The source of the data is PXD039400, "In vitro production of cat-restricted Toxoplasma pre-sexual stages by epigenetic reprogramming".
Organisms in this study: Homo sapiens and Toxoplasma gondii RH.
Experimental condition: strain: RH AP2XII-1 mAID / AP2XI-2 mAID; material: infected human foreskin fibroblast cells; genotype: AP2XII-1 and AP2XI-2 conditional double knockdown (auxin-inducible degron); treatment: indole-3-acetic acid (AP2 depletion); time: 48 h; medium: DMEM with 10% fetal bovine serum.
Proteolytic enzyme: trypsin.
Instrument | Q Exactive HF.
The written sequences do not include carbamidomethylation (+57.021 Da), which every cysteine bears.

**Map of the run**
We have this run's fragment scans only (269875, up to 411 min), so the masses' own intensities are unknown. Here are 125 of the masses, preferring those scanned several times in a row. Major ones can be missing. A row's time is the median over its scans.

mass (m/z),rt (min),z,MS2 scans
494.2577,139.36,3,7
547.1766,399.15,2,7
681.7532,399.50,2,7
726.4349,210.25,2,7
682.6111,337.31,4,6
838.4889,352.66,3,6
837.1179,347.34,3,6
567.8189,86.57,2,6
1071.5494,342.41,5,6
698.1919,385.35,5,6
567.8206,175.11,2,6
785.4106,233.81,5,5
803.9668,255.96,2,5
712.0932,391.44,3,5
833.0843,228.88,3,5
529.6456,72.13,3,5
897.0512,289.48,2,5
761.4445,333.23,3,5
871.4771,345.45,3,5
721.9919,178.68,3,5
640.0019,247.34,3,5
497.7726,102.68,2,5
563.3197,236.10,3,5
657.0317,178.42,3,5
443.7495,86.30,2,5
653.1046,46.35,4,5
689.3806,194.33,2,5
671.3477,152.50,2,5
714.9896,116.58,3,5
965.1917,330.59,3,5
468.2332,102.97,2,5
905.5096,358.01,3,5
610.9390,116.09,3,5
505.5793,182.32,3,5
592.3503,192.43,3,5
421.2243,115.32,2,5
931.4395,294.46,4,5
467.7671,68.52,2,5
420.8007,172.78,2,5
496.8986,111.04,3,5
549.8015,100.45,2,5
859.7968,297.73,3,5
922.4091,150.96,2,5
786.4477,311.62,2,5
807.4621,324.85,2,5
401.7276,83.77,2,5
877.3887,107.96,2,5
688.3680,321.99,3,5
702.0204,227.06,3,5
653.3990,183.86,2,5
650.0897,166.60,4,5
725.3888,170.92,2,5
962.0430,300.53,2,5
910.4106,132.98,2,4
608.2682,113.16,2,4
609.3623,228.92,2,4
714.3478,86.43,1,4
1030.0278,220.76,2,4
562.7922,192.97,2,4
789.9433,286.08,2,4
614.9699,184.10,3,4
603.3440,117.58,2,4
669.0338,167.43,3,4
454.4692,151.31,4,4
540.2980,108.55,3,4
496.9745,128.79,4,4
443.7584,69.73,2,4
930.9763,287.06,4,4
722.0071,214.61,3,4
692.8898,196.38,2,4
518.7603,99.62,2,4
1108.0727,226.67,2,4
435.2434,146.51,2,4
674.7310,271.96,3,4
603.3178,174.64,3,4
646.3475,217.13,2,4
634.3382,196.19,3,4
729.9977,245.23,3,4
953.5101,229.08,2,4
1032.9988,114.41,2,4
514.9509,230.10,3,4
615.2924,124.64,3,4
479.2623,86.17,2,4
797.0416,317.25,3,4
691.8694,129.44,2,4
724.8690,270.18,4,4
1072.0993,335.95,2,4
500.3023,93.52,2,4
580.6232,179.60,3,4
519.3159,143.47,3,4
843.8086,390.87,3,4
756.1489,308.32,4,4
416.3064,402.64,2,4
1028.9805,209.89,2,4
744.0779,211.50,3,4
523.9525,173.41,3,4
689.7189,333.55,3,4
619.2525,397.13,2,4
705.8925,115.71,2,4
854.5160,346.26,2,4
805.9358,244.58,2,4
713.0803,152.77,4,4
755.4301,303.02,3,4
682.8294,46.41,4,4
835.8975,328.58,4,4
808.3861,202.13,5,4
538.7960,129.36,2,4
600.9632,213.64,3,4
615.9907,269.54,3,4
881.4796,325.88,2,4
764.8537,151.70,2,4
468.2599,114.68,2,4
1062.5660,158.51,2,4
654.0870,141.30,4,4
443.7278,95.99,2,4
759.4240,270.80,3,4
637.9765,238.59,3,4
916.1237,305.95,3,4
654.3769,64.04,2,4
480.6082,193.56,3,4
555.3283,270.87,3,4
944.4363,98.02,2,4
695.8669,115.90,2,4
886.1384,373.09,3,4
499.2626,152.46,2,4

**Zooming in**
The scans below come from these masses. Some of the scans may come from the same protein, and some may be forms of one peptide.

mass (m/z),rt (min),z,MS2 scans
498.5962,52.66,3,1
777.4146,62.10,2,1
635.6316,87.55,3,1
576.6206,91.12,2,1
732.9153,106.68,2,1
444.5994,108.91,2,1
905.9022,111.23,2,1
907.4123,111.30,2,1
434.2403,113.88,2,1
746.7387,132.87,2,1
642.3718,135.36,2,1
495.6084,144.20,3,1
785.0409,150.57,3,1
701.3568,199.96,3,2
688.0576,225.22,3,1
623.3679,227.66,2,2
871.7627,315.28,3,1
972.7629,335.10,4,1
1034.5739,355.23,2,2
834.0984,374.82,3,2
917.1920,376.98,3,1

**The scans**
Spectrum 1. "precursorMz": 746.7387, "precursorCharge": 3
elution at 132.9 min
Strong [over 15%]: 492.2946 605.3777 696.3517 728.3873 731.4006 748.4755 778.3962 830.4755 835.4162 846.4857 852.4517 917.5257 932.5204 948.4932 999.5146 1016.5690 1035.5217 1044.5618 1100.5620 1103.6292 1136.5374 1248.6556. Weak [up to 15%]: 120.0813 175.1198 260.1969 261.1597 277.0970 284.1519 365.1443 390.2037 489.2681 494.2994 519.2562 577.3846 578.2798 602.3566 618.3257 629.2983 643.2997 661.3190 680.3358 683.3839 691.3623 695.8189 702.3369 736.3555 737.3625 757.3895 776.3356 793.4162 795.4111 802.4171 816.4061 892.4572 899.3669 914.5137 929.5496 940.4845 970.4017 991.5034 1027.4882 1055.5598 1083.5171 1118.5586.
Peak identities: y2 260.1969, y7 691.3623, y8 778.3962, y9 835.4162, y10 948.4932, y11 1035.5217, y17++ 816.4061, b5 492.2946, b6 605.3777, b9 932.5204, y12-H2O 1118.5586, b9-H2O 914.5137, a6 577.3846
Proposed peptides:
- LGHLALPETPATSIGSGSEASLK selected as M+2 - 0.90
From: Transmembrane protein (BN1205_088430, A0A0F7V1K4, Toxoplasma gondii)

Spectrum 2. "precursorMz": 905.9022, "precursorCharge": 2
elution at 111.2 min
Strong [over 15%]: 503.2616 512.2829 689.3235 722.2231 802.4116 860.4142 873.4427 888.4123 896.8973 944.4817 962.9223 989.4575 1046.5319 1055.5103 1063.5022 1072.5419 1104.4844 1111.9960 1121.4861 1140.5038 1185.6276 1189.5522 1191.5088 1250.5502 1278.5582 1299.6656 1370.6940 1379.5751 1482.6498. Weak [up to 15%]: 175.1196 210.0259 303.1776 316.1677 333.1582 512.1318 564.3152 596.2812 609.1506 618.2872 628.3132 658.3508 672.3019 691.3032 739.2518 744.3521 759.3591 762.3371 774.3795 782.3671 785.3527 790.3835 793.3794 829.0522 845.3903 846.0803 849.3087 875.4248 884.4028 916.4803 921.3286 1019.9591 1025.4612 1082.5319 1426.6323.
Peak identities: y1 175.1196, y6 691.3032, y7 762.3371, y8 875.4248, y10 1121.4861, y11 1250.5502, y12 1379.5751, b3 333.1582, b12 1278.5582, y10-NH3 1104.4844, b6-H2O 672.3019, parent-H2O++ 896.8973
Proposed peptides:
- GFQVEEMDLAASDENR - 0.99
From: Transmembrane protein (BN1205_088430, A0A0F7V1K4, Toxoplasma gondii)

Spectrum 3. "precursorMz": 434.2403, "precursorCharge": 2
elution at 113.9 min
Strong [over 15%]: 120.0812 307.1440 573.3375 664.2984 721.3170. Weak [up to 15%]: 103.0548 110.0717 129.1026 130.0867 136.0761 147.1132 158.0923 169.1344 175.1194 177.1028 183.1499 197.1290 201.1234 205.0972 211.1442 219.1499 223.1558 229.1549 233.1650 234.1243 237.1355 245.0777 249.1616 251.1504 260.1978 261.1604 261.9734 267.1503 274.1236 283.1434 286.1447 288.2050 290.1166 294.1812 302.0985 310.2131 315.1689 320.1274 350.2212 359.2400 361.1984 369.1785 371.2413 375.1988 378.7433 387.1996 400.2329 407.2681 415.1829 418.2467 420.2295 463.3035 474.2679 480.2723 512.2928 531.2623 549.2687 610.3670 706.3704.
Peak identities: y1 175.1194, y2 288.2050, y3 359.2400, y4 474.2679, y5 573.3375, y1-NH3 158.0923, a2 267.1503, imm(F) 120.0812
Proposed peptides:
- FFVDALR - 0.99
From: Transmembrane protein (BN1205_088430, A0A0F7V1K4, Toxoplasma gondii)

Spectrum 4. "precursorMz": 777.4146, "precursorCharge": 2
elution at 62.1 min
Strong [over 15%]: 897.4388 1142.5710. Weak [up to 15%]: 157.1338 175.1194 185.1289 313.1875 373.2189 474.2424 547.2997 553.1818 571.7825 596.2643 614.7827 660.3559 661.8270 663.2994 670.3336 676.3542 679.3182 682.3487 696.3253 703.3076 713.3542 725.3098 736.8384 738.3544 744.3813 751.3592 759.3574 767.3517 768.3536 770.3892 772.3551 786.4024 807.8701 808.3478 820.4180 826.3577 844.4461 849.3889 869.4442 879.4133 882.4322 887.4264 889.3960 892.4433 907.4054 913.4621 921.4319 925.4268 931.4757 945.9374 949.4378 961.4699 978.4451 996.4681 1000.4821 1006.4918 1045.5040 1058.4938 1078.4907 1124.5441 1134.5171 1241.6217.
Peak identities: y5 547.2997, y6 676.3542, y8 844.4461, y9 931.4757, y10 1045.5040, y11 1142.5710, y11++ 571.7825, y12 1241.6217, b2 185.1289, b3 313.1875, y9-H2O 913.4621, y11-H2O 1124.5441, a2 157.1338, int PNSPAE 596.2643
Proposed peptides:
- ALQVPNSPAEETVAK - 0.99
From: Transmembrane protein (BN1205_088430, A0A0F7V1K4, Toxoplasma gondii)

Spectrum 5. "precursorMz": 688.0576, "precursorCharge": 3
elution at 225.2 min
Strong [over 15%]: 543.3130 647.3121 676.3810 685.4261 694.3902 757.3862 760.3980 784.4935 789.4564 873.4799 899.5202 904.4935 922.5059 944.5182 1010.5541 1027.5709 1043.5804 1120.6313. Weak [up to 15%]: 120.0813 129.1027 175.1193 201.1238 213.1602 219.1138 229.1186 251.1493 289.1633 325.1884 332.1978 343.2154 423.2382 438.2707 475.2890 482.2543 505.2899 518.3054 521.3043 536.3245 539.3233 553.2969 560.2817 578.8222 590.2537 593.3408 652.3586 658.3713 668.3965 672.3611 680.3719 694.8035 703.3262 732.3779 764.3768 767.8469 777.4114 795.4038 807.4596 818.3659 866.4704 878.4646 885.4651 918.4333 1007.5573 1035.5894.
Peak identities: y4 475.2890, y6 685.4261, y6++ 343.2154, y7 784.4935, y8 899.5202, y9 1027.5709, b2 251.1493, b4 423.2382, b5 536.3245, b6 593.3408, b7 694.3902, b8 807.4596, b9 922.5059, b10 1035.5894, b10++ 518.3054, y1-H2O 129.1027, y6-NH3 668.3965, y9-NH3 1010.5541, y9-H2O++ 505.2899, b7-H2O 676.3810, b8-H2O 789.4564, b9-H2O 904.4935, b13-H2O++ 680.3719, int LD-CO 201.1238, int LD 229.1186, int PIN 325.1884, int PINL 438.2707, int PINLT 539.3233
Proposed peptides:
- IHTALGTLDIQDVPINLTK - 0.99
From: Transmembrane protein (BN1205_088430, A0A0F7V1K4, Toxoplasma gondii)

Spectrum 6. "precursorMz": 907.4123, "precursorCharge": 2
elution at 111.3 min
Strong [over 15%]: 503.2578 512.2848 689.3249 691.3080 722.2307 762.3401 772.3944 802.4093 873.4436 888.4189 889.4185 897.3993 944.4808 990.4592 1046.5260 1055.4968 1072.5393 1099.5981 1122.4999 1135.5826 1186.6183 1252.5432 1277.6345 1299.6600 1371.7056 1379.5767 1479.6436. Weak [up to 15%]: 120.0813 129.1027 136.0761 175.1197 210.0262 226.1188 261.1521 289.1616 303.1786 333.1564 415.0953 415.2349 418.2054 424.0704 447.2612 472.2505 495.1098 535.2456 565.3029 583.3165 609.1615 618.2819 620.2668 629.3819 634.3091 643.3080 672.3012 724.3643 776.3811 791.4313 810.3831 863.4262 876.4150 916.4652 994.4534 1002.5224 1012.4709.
Peak identities: y1 175.1197, y2 289.1616, y3 418.2054, y5 620.2668, y6 691.3080, y7 762.3401, y9 990.4592, y12 1379.5767, b3 333.1564, b6-H2O 672.3012, imm(F) 120.0813
Proposed peptides:
- GFQVEEMDLAASDENR selected as M+3 - 0.99
From: Transmembrane protein (BN1205_088430, A0A0F7V1K4, Toxoplasma gondii)

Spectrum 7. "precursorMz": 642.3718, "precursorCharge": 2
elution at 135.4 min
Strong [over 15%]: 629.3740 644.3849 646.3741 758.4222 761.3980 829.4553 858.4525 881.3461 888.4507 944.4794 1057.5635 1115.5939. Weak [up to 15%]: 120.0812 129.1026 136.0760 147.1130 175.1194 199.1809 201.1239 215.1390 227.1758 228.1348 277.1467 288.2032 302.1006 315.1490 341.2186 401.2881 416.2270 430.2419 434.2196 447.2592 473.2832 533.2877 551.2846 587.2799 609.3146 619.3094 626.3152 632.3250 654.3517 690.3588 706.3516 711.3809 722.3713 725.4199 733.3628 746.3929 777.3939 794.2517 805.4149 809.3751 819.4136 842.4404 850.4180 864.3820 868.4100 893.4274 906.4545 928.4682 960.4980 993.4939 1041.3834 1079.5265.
Peak identities: y1 175.1194, y4 473.2832, y6 629.3740, y7 758.4222, y8 829.4553, y9 944.4794, y10 1057.5635, b2 227.1758, a2 199.1809, int VQ 228.1348, int VQL 341.2186
Proposed peptides:
- LLLDAEGVQLGR - 0.99
From: Transmembrane protein (BN1205_088430, A0A0F7V1K4, Toxoplasma gondii)

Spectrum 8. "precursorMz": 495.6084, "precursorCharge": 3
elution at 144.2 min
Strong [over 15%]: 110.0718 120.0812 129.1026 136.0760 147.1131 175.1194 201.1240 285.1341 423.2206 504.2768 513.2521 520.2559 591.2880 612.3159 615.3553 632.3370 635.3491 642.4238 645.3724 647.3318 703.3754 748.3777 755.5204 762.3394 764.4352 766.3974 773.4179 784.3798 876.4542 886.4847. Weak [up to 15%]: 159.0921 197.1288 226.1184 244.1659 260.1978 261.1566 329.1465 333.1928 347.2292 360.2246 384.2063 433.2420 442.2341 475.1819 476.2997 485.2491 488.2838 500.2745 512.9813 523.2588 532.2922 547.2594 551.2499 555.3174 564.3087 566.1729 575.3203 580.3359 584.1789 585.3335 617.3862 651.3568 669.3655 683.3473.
Peak identities: y1 147.1131, y4 433.2420, y5 504.2768, y6 575.3203, y7 632.3370, y8 703.3754, b4 329.1465, b5 442.2341, b6 555.3174, b7 669.3655, y1-H2O 129.1026, b7-H2O 651.3568, b8-H2O 764.4352
Proposed peptides:
- AAADLLNLAGAAAQSK - 0.99
From: Transmembrane protein (BN1205_088430, A0A0F7V1K4, Toxoplasma gondii)

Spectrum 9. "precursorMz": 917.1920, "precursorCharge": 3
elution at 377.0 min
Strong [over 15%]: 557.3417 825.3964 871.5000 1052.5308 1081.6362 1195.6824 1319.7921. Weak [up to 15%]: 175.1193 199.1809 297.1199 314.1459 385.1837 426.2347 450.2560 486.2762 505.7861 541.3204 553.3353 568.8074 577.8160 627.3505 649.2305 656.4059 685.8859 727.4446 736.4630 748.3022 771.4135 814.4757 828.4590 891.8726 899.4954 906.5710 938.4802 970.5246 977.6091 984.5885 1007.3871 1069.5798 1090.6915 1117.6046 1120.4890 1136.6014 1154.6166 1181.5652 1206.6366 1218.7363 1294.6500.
Peak identities: y1 175.1193, y5 557.3417, y6 656.4059, y7 727.4446, y8 814.4757, y9 871.5000, y10 984.5885, y11 1081.6362, y11++ 541.3204, y12 1195.6824, b6 553.3353, b8 828.4590, b9 899.4954, b10 970.5246, b12-H2O 1154.6166, int PLGSA 426.2347
Proposed peptides:
- APASLLFQAATTVVALNPLGSAVPVSVR - 0.90
From: Transmembrane protein (BN1205_088430, A0A0F7V1K4, Toxoplasma gondii)
Further peaks fit a co-eluting peptide: AQNAETGALAAVLSYILK/2 at m/z 917.01, with b3 314.1459, b4 385.1837, y6 736.4630, y8 906.5710, y10 1090.6915, y12 1218.7363, y13 1319.7921

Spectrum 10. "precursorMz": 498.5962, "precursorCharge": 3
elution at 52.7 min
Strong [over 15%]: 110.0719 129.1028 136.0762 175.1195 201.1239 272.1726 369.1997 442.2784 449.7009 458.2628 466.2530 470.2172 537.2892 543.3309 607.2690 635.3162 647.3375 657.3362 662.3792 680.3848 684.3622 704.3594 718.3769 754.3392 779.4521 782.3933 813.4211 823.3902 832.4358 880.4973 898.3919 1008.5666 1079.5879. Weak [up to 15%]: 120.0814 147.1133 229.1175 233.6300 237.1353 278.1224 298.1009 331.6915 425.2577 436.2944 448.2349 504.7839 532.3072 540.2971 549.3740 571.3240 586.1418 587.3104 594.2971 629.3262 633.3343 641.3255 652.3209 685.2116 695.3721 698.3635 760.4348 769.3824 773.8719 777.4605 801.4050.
Peak identities: y1 175.1195, y4 442.2784, y5 543.3309, y6 680.3848, y7 779.4521, y8 880.4973, y10 1008.5666, y10++ 504.7839, y11 1079.5879, y11++ 540.2971, y13++ 633.3343, b2 229.1175, y4-NH3 425.2577, y6-H2O 662.3792, y6-H2O++ 331.6915, a2 201.1239, imm(H) 110.0719
Proposed peptides:
- VEGEAGATVHTPLGR - 0.99
From: Transmembrane protein (BN1205_088430, A0A0F7V1K4, Toxoplasma gondii)

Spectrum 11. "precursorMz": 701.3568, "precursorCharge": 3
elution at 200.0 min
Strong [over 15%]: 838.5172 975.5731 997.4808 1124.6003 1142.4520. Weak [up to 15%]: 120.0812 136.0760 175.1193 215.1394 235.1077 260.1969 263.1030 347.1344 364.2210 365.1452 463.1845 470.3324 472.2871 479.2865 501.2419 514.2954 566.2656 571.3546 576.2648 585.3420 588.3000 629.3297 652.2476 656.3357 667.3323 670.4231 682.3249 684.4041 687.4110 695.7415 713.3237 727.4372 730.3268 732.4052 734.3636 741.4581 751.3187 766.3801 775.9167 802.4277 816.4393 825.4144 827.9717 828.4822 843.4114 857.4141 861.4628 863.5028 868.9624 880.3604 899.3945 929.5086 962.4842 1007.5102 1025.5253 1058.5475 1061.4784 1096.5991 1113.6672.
Peak identities: y1 175.1193, y4 472.2871, y5 571.3546, y6 670.4231, y7 741.4581, y8 838.5172, y9 975.5731, y14++ 775.9167, y15++ 868.9624, b3 365.1452, y9-H2O++ 479.2865, b3-H2O 347.1344, int FDAE 463.1845, imm(F) 120.0812, imm(Y) 136.0760
Proposed peptides:
- NSYWFDAELHPAVVPISR selected as M+1 - 0.99
From: Transmembrane protein (BN1205_088430, A0A0F7V1K4, Toxoplasma gondii)

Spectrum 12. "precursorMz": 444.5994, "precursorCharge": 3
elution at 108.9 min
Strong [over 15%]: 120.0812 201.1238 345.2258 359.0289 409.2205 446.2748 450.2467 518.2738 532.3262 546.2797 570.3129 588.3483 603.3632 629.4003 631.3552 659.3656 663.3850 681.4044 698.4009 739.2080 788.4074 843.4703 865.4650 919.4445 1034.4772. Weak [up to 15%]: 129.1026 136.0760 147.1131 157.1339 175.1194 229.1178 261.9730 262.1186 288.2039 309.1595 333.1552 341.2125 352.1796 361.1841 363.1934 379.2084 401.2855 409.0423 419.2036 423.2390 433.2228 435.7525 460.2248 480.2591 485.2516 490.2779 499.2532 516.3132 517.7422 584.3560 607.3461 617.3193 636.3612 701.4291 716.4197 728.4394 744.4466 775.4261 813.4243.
Peak identities: y1 175.1194, y3 345.2258, y6 588.3483, y7 701.4291, b3 419.2036, b4 518.2738, b5 631.3552, b6 744.4466, y11-NH3++ 584.3560, b8-H2O++ 435.7525, a4 490.2779, a5 603.3632, imm(F) 120.0812
Proposed peptides:
- FRDVLIGSVVAR - 0.99
From: Transmembrane protein (BN1205_088430, A0A0F7V1K4, Toxoplasma gondii)

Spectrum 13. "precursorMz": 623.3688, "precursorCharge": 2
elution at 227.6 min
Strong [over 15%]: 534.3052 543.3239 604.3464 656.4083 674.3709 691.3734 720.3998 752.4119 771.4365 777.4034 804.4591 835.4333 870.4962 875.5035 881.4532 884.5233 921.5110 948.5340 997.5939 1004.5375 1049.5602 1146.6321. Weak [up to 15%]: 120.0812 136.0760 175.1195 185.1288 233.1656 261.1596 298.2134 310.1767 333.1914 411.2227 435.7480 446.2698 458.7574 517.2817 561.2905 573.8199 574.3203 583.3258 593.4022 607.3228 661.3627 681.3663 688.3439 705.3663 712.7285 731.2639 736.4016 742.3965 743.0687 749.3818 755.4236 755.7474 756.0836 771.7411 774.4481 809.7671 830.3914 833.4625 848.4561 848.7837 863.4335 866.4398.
Peak identities: y1 175.1195, y5 607.3228, y6 720.3998, y7 835.4333, y8 948.5340, b2 185.1288, b3 298.2134, y5-CH4SO 543.3239, y6-CH4SO 656.4083, y7-CH4SO 771.4365, y8-CH4SO 884.5233
Proposed peptides:
- ALLLDLTALM[Oxidation]R - 0.90
From: Transmembrane protein (BN1205_088430, A0A0F7V1K4, Toxoplasma gondii)

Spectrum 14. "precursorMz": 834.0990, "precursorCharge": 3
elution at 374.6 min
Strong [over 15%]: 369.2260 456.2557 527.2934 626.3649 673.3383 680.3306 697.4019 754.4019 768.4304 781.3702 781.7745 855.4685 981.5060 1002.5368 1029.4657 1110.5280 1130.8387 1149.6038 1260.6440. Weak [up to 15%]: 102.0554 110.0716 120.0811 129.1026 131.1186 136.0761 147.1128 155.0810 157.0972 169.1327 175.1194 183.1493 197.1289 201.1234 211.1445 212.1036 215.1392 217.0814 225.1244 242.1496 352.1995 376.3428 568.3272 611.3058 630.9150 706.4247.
Peak identities: y1 175.1194, y3 369.2260, y4 456.2557, y5 527.2934, y6 626.3649, y7 697.4019, y8 768.4304, y9 855.4685, y10 1002.5368, y11 1149.6038, b2 242.1496, y3-NH3 352.1995, y12-H2O 1260.6440, b2-NH3 225.1244, int TI-H2O 197.1289, int IS 201.1234, int TI 215.1392, int DT 217.0814, imm(E) 102.0554, imm(F) 120.0811
Proposed peptides:
- LQPPADALDTISEFFSAAVASPPR - 0.90
From: Transmembrane protein (BN1205_088430, A0A0F7V1K4, Toxoplasma gondii)

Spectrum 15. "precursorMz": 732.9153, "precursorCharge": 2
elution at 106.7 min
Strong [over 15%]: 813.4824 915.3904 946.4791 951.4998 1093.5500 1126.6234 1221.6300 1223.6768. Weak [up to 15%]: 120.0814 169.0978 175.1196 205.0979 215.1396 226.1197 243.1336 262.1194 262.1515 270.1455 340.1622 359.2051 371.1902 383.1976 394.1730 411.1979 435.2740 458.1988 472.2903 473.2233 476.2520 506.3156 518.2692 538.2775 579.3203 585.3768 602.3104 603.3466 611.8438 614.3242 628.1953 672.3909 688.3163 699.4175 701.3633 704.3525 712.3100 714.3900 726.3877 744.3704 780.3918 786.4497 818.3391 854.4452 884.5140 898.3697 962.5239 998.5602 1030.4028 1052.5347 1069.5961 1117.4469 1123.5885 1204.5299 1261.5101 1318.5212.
Peak identities: y1 175.1196, y2 262.1515, y5 603.3466, y7 813.4824, y8 884.5140, y9 998.5602, y10 1069.5961, y11 1126.6234, y12 1223.6768, int PGA 226.1197, int PGAN 340.1622, int PGANA 411.1979
Proposed peptides:
- LQPGANAPLLLDSR - 0.99
From: Transmembrane protein (BN1205_088430, A0A0F7V1K4, Toxoplasma gondii)
Further peaks fit a co-eluting peptide: IEQFCSNLLPSR/2 at m/z 732.37, with b2 243.1336, y3 359.2051, b3 371.1902, y4 472.2903, y5 585.3768, y6 699.4175, y7 786.4497, y8 946.4791, y9 1093.5500

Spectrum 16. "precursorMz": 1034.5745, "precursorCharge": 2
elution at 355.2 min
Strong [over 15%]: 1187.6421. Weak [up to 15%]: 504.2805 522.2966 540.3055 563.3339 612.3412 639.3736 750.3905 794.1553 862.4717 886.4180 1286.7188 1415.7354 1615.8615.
Peak identities: y5 563.3339, y8 862.4717, y11 1187.6421, y12 1286.7188, y13 1415.7354, y15 1615.8615, b5 540.3055, b5-H2O 522.2966, int PLSLEV 639.3736
Proposed peptides:
- ELPLSLEVPVEGLEIFAGR - 0.90
From: Transmembrane protein (BN1205_088430, A0A0F7V1K4, Toxoplasma gondii)

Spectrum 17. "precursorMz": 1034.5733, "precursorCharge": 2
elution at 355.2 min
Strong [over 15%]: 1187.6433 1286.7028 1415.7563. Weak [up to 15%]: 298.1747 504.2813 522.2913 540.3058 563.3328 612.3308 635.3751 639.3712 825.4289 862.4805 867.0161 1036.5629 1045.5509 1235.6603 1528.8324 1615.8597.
The same precursor as scan 16 and at about the same time. The peaks in common include scan 16's b5, y5, y8, y11, y12, y13 and y15.
Peak identities: y5 563.3328, y8 862.4805, y11 1187.6433, y12 1286.7028, y13 1415.7563, y14 1528.8324, y15 1615.8597, b5 540.3058, b5-H2O 522.2913, b6-H2O 635.3751, int PLS 298.1747, int PLSLEV 639.3712
Proposed peptides:
- ELPLSLEVPVEGLEIFAGR - 0.90
From: Transmembrane protein (BN1205_088430, A0A0F7V1K4, Toxoplasma gondii)

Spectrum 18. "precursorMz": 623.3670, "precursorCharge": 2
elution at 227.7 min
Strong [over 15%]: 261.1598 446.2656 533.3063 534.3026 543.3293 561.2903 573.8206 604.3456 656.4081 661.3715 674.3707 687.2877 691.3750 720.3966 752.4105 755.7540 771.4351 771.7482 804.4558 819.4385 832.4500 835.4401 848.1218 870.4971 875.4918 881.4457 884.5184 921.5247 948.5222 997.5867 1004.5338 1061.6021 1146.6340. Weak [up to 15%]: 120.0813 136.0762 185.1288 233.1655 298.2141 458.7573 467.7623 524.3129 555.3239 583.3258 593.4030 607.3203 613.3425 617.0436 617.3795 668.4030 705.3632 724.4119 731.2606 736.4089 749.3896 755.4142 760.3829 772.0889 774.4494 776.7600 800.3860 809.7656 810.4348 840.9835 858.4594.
The same precursor as scan 13 and at about the same time. Recurring here: scan 13's b2, b3, y5, y6, y7 and y8.
Peak identities: y5 607.3203, y6 720.3966, y7 835.4401, y8 948.5222, y9 1061.6021, b2 185.1288, b3 298.2141, y5-CH4SO 543.3293, y6-CH4SO 656.4081, y7-CH4SO 771.4351, y8-CH4SO 884.5184
Proposed peptides:
- ALLLDLTALM[Oxidation]R - 0.90
From: Transmembrane protein (BN1205_088430, A0A0F7V1K4, Toxoplasma gondii)

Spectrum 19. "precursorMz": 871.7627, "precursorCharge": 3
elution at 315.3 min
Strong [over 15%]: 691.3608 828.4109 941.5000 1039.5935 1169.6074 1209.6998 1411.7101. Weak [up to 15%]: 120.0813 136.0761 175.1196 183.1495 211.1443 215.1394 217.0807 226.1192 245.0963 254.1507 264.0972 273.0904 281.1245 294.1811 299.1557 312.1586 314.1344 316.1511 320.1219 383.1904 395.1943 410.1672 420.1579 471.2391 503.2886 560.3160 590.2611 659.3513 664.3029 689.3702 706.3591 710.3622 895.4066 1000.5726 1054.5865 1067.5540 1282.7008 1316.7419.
Peak identities: y1 175.1196, y5 503.2886, y6 560.3160, y7 691.3608, y8 828.4109, y9 941.5000, y10 1054.5865, y11 1169.6074, y12 1282.7008, y13 1411.7101, y13++ 706.3591, b3-H2O 281.1245, b4-H2O 410.1672, int PSE 314.1344, int TVD 316.1511
Proposed peptides:
- NPSEATVDMGSIELDILHMGATVGR - 0.90
From: Transmembrane protein (BN1205_088430, A0A0F7V1K4, Toxoplasma gondii)

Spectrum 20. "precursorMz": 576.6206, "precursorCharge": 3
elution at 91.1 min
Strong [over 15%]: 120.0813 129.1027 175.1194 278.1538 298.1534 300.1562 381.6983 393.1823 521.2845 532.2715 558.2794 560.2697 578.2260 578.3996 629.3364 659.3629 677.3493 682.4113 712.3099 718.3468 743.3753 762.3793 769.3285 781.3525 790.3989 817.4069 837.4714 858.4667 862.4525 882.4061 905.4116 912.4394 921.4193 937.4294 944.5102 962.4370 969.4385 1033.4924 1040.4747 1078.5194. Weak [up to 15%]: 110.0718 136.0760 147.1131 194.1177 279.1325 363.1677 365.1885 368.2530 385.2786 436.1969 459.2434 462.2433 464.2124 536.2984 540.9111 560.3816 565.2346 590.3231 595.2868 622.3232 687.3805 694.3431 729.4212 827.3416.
Peak identities: y1 175.1194, y3 459.2434, y5 659.3629, y6 790.3989, y7 905.4116, y8 962.4370, y9 1033.4924, b3 365.1885, b5 595.2868, b6 694.3431, b9 937.4294, y4-NH3++ 278.1538, y10-NH3++ 558.2794, imm(H) 110.0718, imm(F) 120.0813
Proposed peptides:
- HQVETVAGDMSLFHR selected as M+1 - 0.99
From: Transmembrane protein (BN1205_088430, A0A0F7V1K4, Toxoplasma gondii)

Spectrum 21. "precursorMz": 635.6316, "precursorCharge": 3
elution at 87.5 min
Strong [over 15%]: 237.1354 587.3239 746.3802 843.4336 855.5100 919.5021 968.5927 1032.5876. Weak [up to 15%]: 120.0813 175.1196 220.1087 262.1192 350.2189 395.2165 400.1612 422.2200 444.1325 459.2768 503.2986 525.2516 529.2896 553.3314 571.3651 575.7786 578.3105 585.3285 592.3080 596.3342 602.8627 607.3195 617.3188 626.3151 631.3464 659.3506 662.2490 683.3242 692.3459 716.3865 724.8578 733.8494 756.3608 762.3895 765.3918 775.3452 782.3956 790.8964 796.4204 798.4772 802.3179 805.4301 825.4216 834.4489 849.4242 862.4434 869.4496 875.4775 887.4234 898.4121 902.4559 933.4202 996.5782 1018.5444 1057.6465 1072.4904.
Peak identities: y1 175.1196, y6 659.3506, y7 746.3802, y8 843.4336, y8++ 422.2200, b3 400.1612, b5 662.2490, b6 775.3452, b8 933.4202, y8-H2O 825.4216, imm(F) 120.0813
Proposed peptides:
- FDHFDISAEPSAENVAR - 0.99
From: Transmembrane protein (BN1205_088430, A0A0F7V1K4, Toxoplasma gondii)

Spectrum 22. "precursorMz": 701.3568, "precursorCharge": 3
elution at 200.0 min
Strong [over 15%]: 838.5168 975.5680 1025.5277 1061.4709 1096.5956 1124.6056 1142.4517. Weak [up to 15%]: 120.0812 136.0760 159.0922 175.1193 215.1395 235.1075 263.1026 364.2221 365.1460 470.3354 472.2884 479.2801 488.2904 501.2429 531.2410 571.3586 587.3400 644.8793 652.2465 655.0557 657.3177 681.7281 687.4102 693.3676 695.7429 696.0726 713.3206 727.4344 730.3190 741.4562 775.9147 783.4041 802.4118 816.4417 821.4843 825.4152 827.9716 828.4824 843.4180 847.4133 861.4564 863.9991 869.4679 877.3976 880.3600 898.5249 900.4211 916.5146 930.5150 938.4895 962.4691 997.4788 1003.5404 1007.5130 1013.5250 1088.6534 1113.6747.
Peak identities: y1 175.1193, y4 472.2884, y5 571.3586, y7 741.4562, y8 838.5168, y9 975.5680, y9++ 488.2904, y10 1088.6534, y12++ 644.8793, y14++ 775.9147, b3 365.1460, y8-NH3 821.4843, y9-H2O++ 479.2801, y13-H2O++ 693.3676, imm(F) 120.0812, imm(Y) 136.0760, imm(W) 159.0922
Proposed peptides:
- NSYWFDAELHPAVVPISR selected as M+1 - 0.99
From: Transmembrane protein (BN1205_088430, A0A0F7V1K4, Toxoplasma gondii)

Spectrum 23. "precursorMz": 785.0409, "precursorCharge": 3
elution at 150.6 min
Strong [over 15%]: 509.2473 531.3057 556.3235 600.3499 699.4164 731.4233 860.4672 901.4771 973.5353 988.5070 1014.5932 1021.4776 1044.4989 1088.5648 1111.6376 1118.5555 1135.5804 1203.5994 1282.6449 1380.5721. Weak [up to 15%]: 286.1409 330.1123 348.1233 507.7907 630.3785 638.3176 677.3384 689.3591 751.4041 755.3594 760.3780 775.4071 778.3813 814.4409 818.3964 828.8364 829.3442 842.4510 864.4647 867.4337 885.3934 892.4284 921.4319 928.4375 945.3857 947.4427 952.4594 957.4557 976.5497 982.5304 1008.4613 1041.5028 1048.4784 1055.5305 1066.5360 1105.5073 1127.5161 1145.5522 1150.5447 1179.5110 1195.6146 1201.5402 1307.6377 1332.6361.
Peak identities: y4 531.3057, y5 630.3785, y6 731.4233, y7 860.4672, y8 973.5353, y9 1088.5648, y10 1203.5994, y11 1332.6361, b6 509.2473, b8 677.3384, b9 778.3813, b10 892.4284, b11 1021.4776, b14 1380.5721, y7-H2O 842.4510, b9-H2O 760.3780
Proposed peptides:
- GGSVHAPATNEEDDLETVGWLR - 0.99
From: Transmembrane protein (BN1205_088430, A0A0F7V1K4, Toxoplasma gondii)
Further peaks fit a co-eluting peptide: DAVFFSSDVPSGALR/2 at m/z 784.39, with b3 286.1409, y6 600.3499, y7 699.4164, y8 814.4409, y9 901.4771, y10 988.5070, y11 1135.5804, y12 1282.6449

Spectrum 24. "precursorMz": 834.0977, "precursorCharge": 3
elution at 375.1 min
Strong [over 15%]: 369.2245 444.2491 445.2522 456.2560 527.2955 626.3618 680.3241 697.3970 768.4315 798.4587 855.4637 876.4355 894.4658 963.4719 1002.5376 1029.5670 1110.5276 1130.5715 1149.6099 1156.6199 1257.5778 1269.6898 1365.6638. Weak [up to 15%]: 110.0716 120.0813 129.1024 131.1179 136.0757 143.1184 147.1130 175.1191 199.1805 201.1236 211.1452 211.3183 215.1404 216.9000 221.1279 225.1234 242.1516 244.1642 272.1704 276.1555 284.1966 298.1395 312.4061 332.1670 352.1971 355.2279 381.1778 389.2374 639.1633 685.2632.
The same precursor as scan 14. Recurring here: scan 14's y4, y5, y6, y7, y8, y9, y10 and y11.
Peak identities: y1 175.1191, y2 272.1704, y3 369.2245, y4 456.2560, y5 527.2955, y6 626.3618, y7 697.3970, y8 768.4315, y9 855.4637, y10 1002.5376, y11 1149.6099, y13 1365.6638, b2 242.1516, y3-NH3 352.1971, b2-NH3 225.1234, int IS 201.1236, int TI 215.1404, int PPAD 381.1778, imm(F) 120.0813
Proposed peptides:
- LQPPADALDTISEFFSAAVASPPR - 0.99
From: Transmembrane protein (BN1205_088430, A0A0F7V1K4, Toxoplasma gondii)

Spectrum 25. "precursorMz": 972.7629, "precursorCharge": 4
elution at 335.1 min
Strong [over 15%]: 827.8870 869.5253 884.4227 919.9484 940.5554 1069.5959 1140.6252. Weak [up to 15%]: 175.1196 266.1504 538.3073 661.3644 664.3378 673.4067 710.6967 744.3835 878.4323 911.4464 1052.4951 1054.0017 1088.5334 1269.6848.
Peak identities: y1 175.1196, y7 673.4067, y9 869.5253, y10 940.5554, y11 1069.5959, y12 1140.6252, y13 1269.6848, b16++ 827.8870, b17++ 884.4227, b18++ 919.9484, b18-NH3++ 911.4464, b22-NH3++ 1088.5334
Proposed peptides:
- HDQGPPTPLGSMHLGELAPVSAAQLLEAEAPVTLAAAAR selected as M+1 - 0.90
From: Transmembrane protein (BN1205_088430, A0A0F7V1K4, Toxoplasma gondii)

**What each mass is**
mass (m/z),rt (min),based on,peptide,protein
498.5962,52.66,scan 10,VEGEAGATVHTPLGR,Transmembrane protein (A0A0F7V1K4)
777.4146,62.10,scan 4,ALQVPNSPAEETVAK,Transmembrane protein (A0A0F7V1K4)
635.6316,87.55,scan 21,FDHFDISAEPSAENVAR,Transmembrane protein (A0A0F7V1K4)
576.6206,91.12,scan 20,HQVETVAGDMSLFHR selected as M+1,Transmembrane protein (A0A0F7V1K4)
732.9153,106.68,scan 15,LQPGANAPLLLDSR,Transmembrane protein (A0A0F7V1K4)
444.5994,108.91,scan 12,FRDVLIGSVVAR,Transmembrane protein (A0A0F7V1K4)
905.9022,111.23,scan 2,GFQVEEMDLAASDENR,Transmembrane protein (A0A0F7V1K4)
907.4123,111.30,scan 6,GFQVEEMDLAASDENR selected as M+3,Transmembrane protein (A0A0F7V1K4)
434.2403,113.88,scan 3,FFVDALR,Transmembrane protein (A0A0F7V1K4)
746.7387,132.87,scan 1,LGHLALPETPATSIGSGSEASLK selected as M+2,Transmembrane protein (A0A0F7V1K4)
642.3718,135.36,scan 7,LLLDAEGVQLGR,Transmembrane protein (A0A0F7V1K4)
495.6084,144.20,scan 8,AAADLLNLAGAAAQSK,Transmembrane protein (A0A0F7V1K4)
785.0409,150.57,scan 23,GGSVHAPATNEEDDLETVGWLR,Transmembrane protein (A0A0F7V1K4)
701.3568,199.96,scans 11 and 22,NSYWFDAELHPAVVPISR selected as M+1,Transmembrane protein (A0A0F7V1K4)
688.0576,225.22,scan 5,IHTALGTLDIQDVPINLTK,Transmembrane protein (A0A0F7V1K4)
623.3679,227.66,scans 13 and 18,ALLLDLTALM[Oxidation]R,Transmembrane protein (A0A0F7V1K4)
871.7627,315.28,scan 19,NPSEATVDMGSIELDILHMGATVGR,Transmembrane protein (A0A0F7V1K4)
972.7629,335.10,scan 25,HDQGPPTPLGSMHLGELAPVSAAQLLEAEAPVTLAAAAR selected as M+1,Transmembrane protein (A0A0F7V1K4)
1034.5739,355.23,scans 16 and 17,ELPLSLEVPVEGLEIFAGR,Transmembrane protein (A0A0F7V1K4)
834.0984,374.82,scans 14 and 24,LQPPADALDTISEFFSAAVASPPR,Transmembrane protein (A0A0F7V1K4)
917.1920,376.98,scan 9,APASLLFQAATTVVALNPLGSAVPVSVR,Transmembrane protein (A0A0F7V1K4)

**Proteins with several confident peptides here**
- Scans 1, 2, 3, 4, 5, 6, 7, 8, 9, 10, 11, 12, 13, 14, 15, 16, 17, 18, 19, 20, 21, 22, 23, 24 and 25: 20 peptides of Transmembrane protein (BN1205_088430, A0A0F7V1K4, Toxoplasma gondii). These scans cover residues 540-555, 605-622, 627-641, 752-768, 1044-1055, 1072-1095, 1502-1537, 1647-1674, 1690-1712, 1722-1733, 2005-2018, 2168-2182, 2530-2545, 2840-2861, 2929-2947, 3164-3217, 3245-3251 and 3288-3306 of its 3706 residues.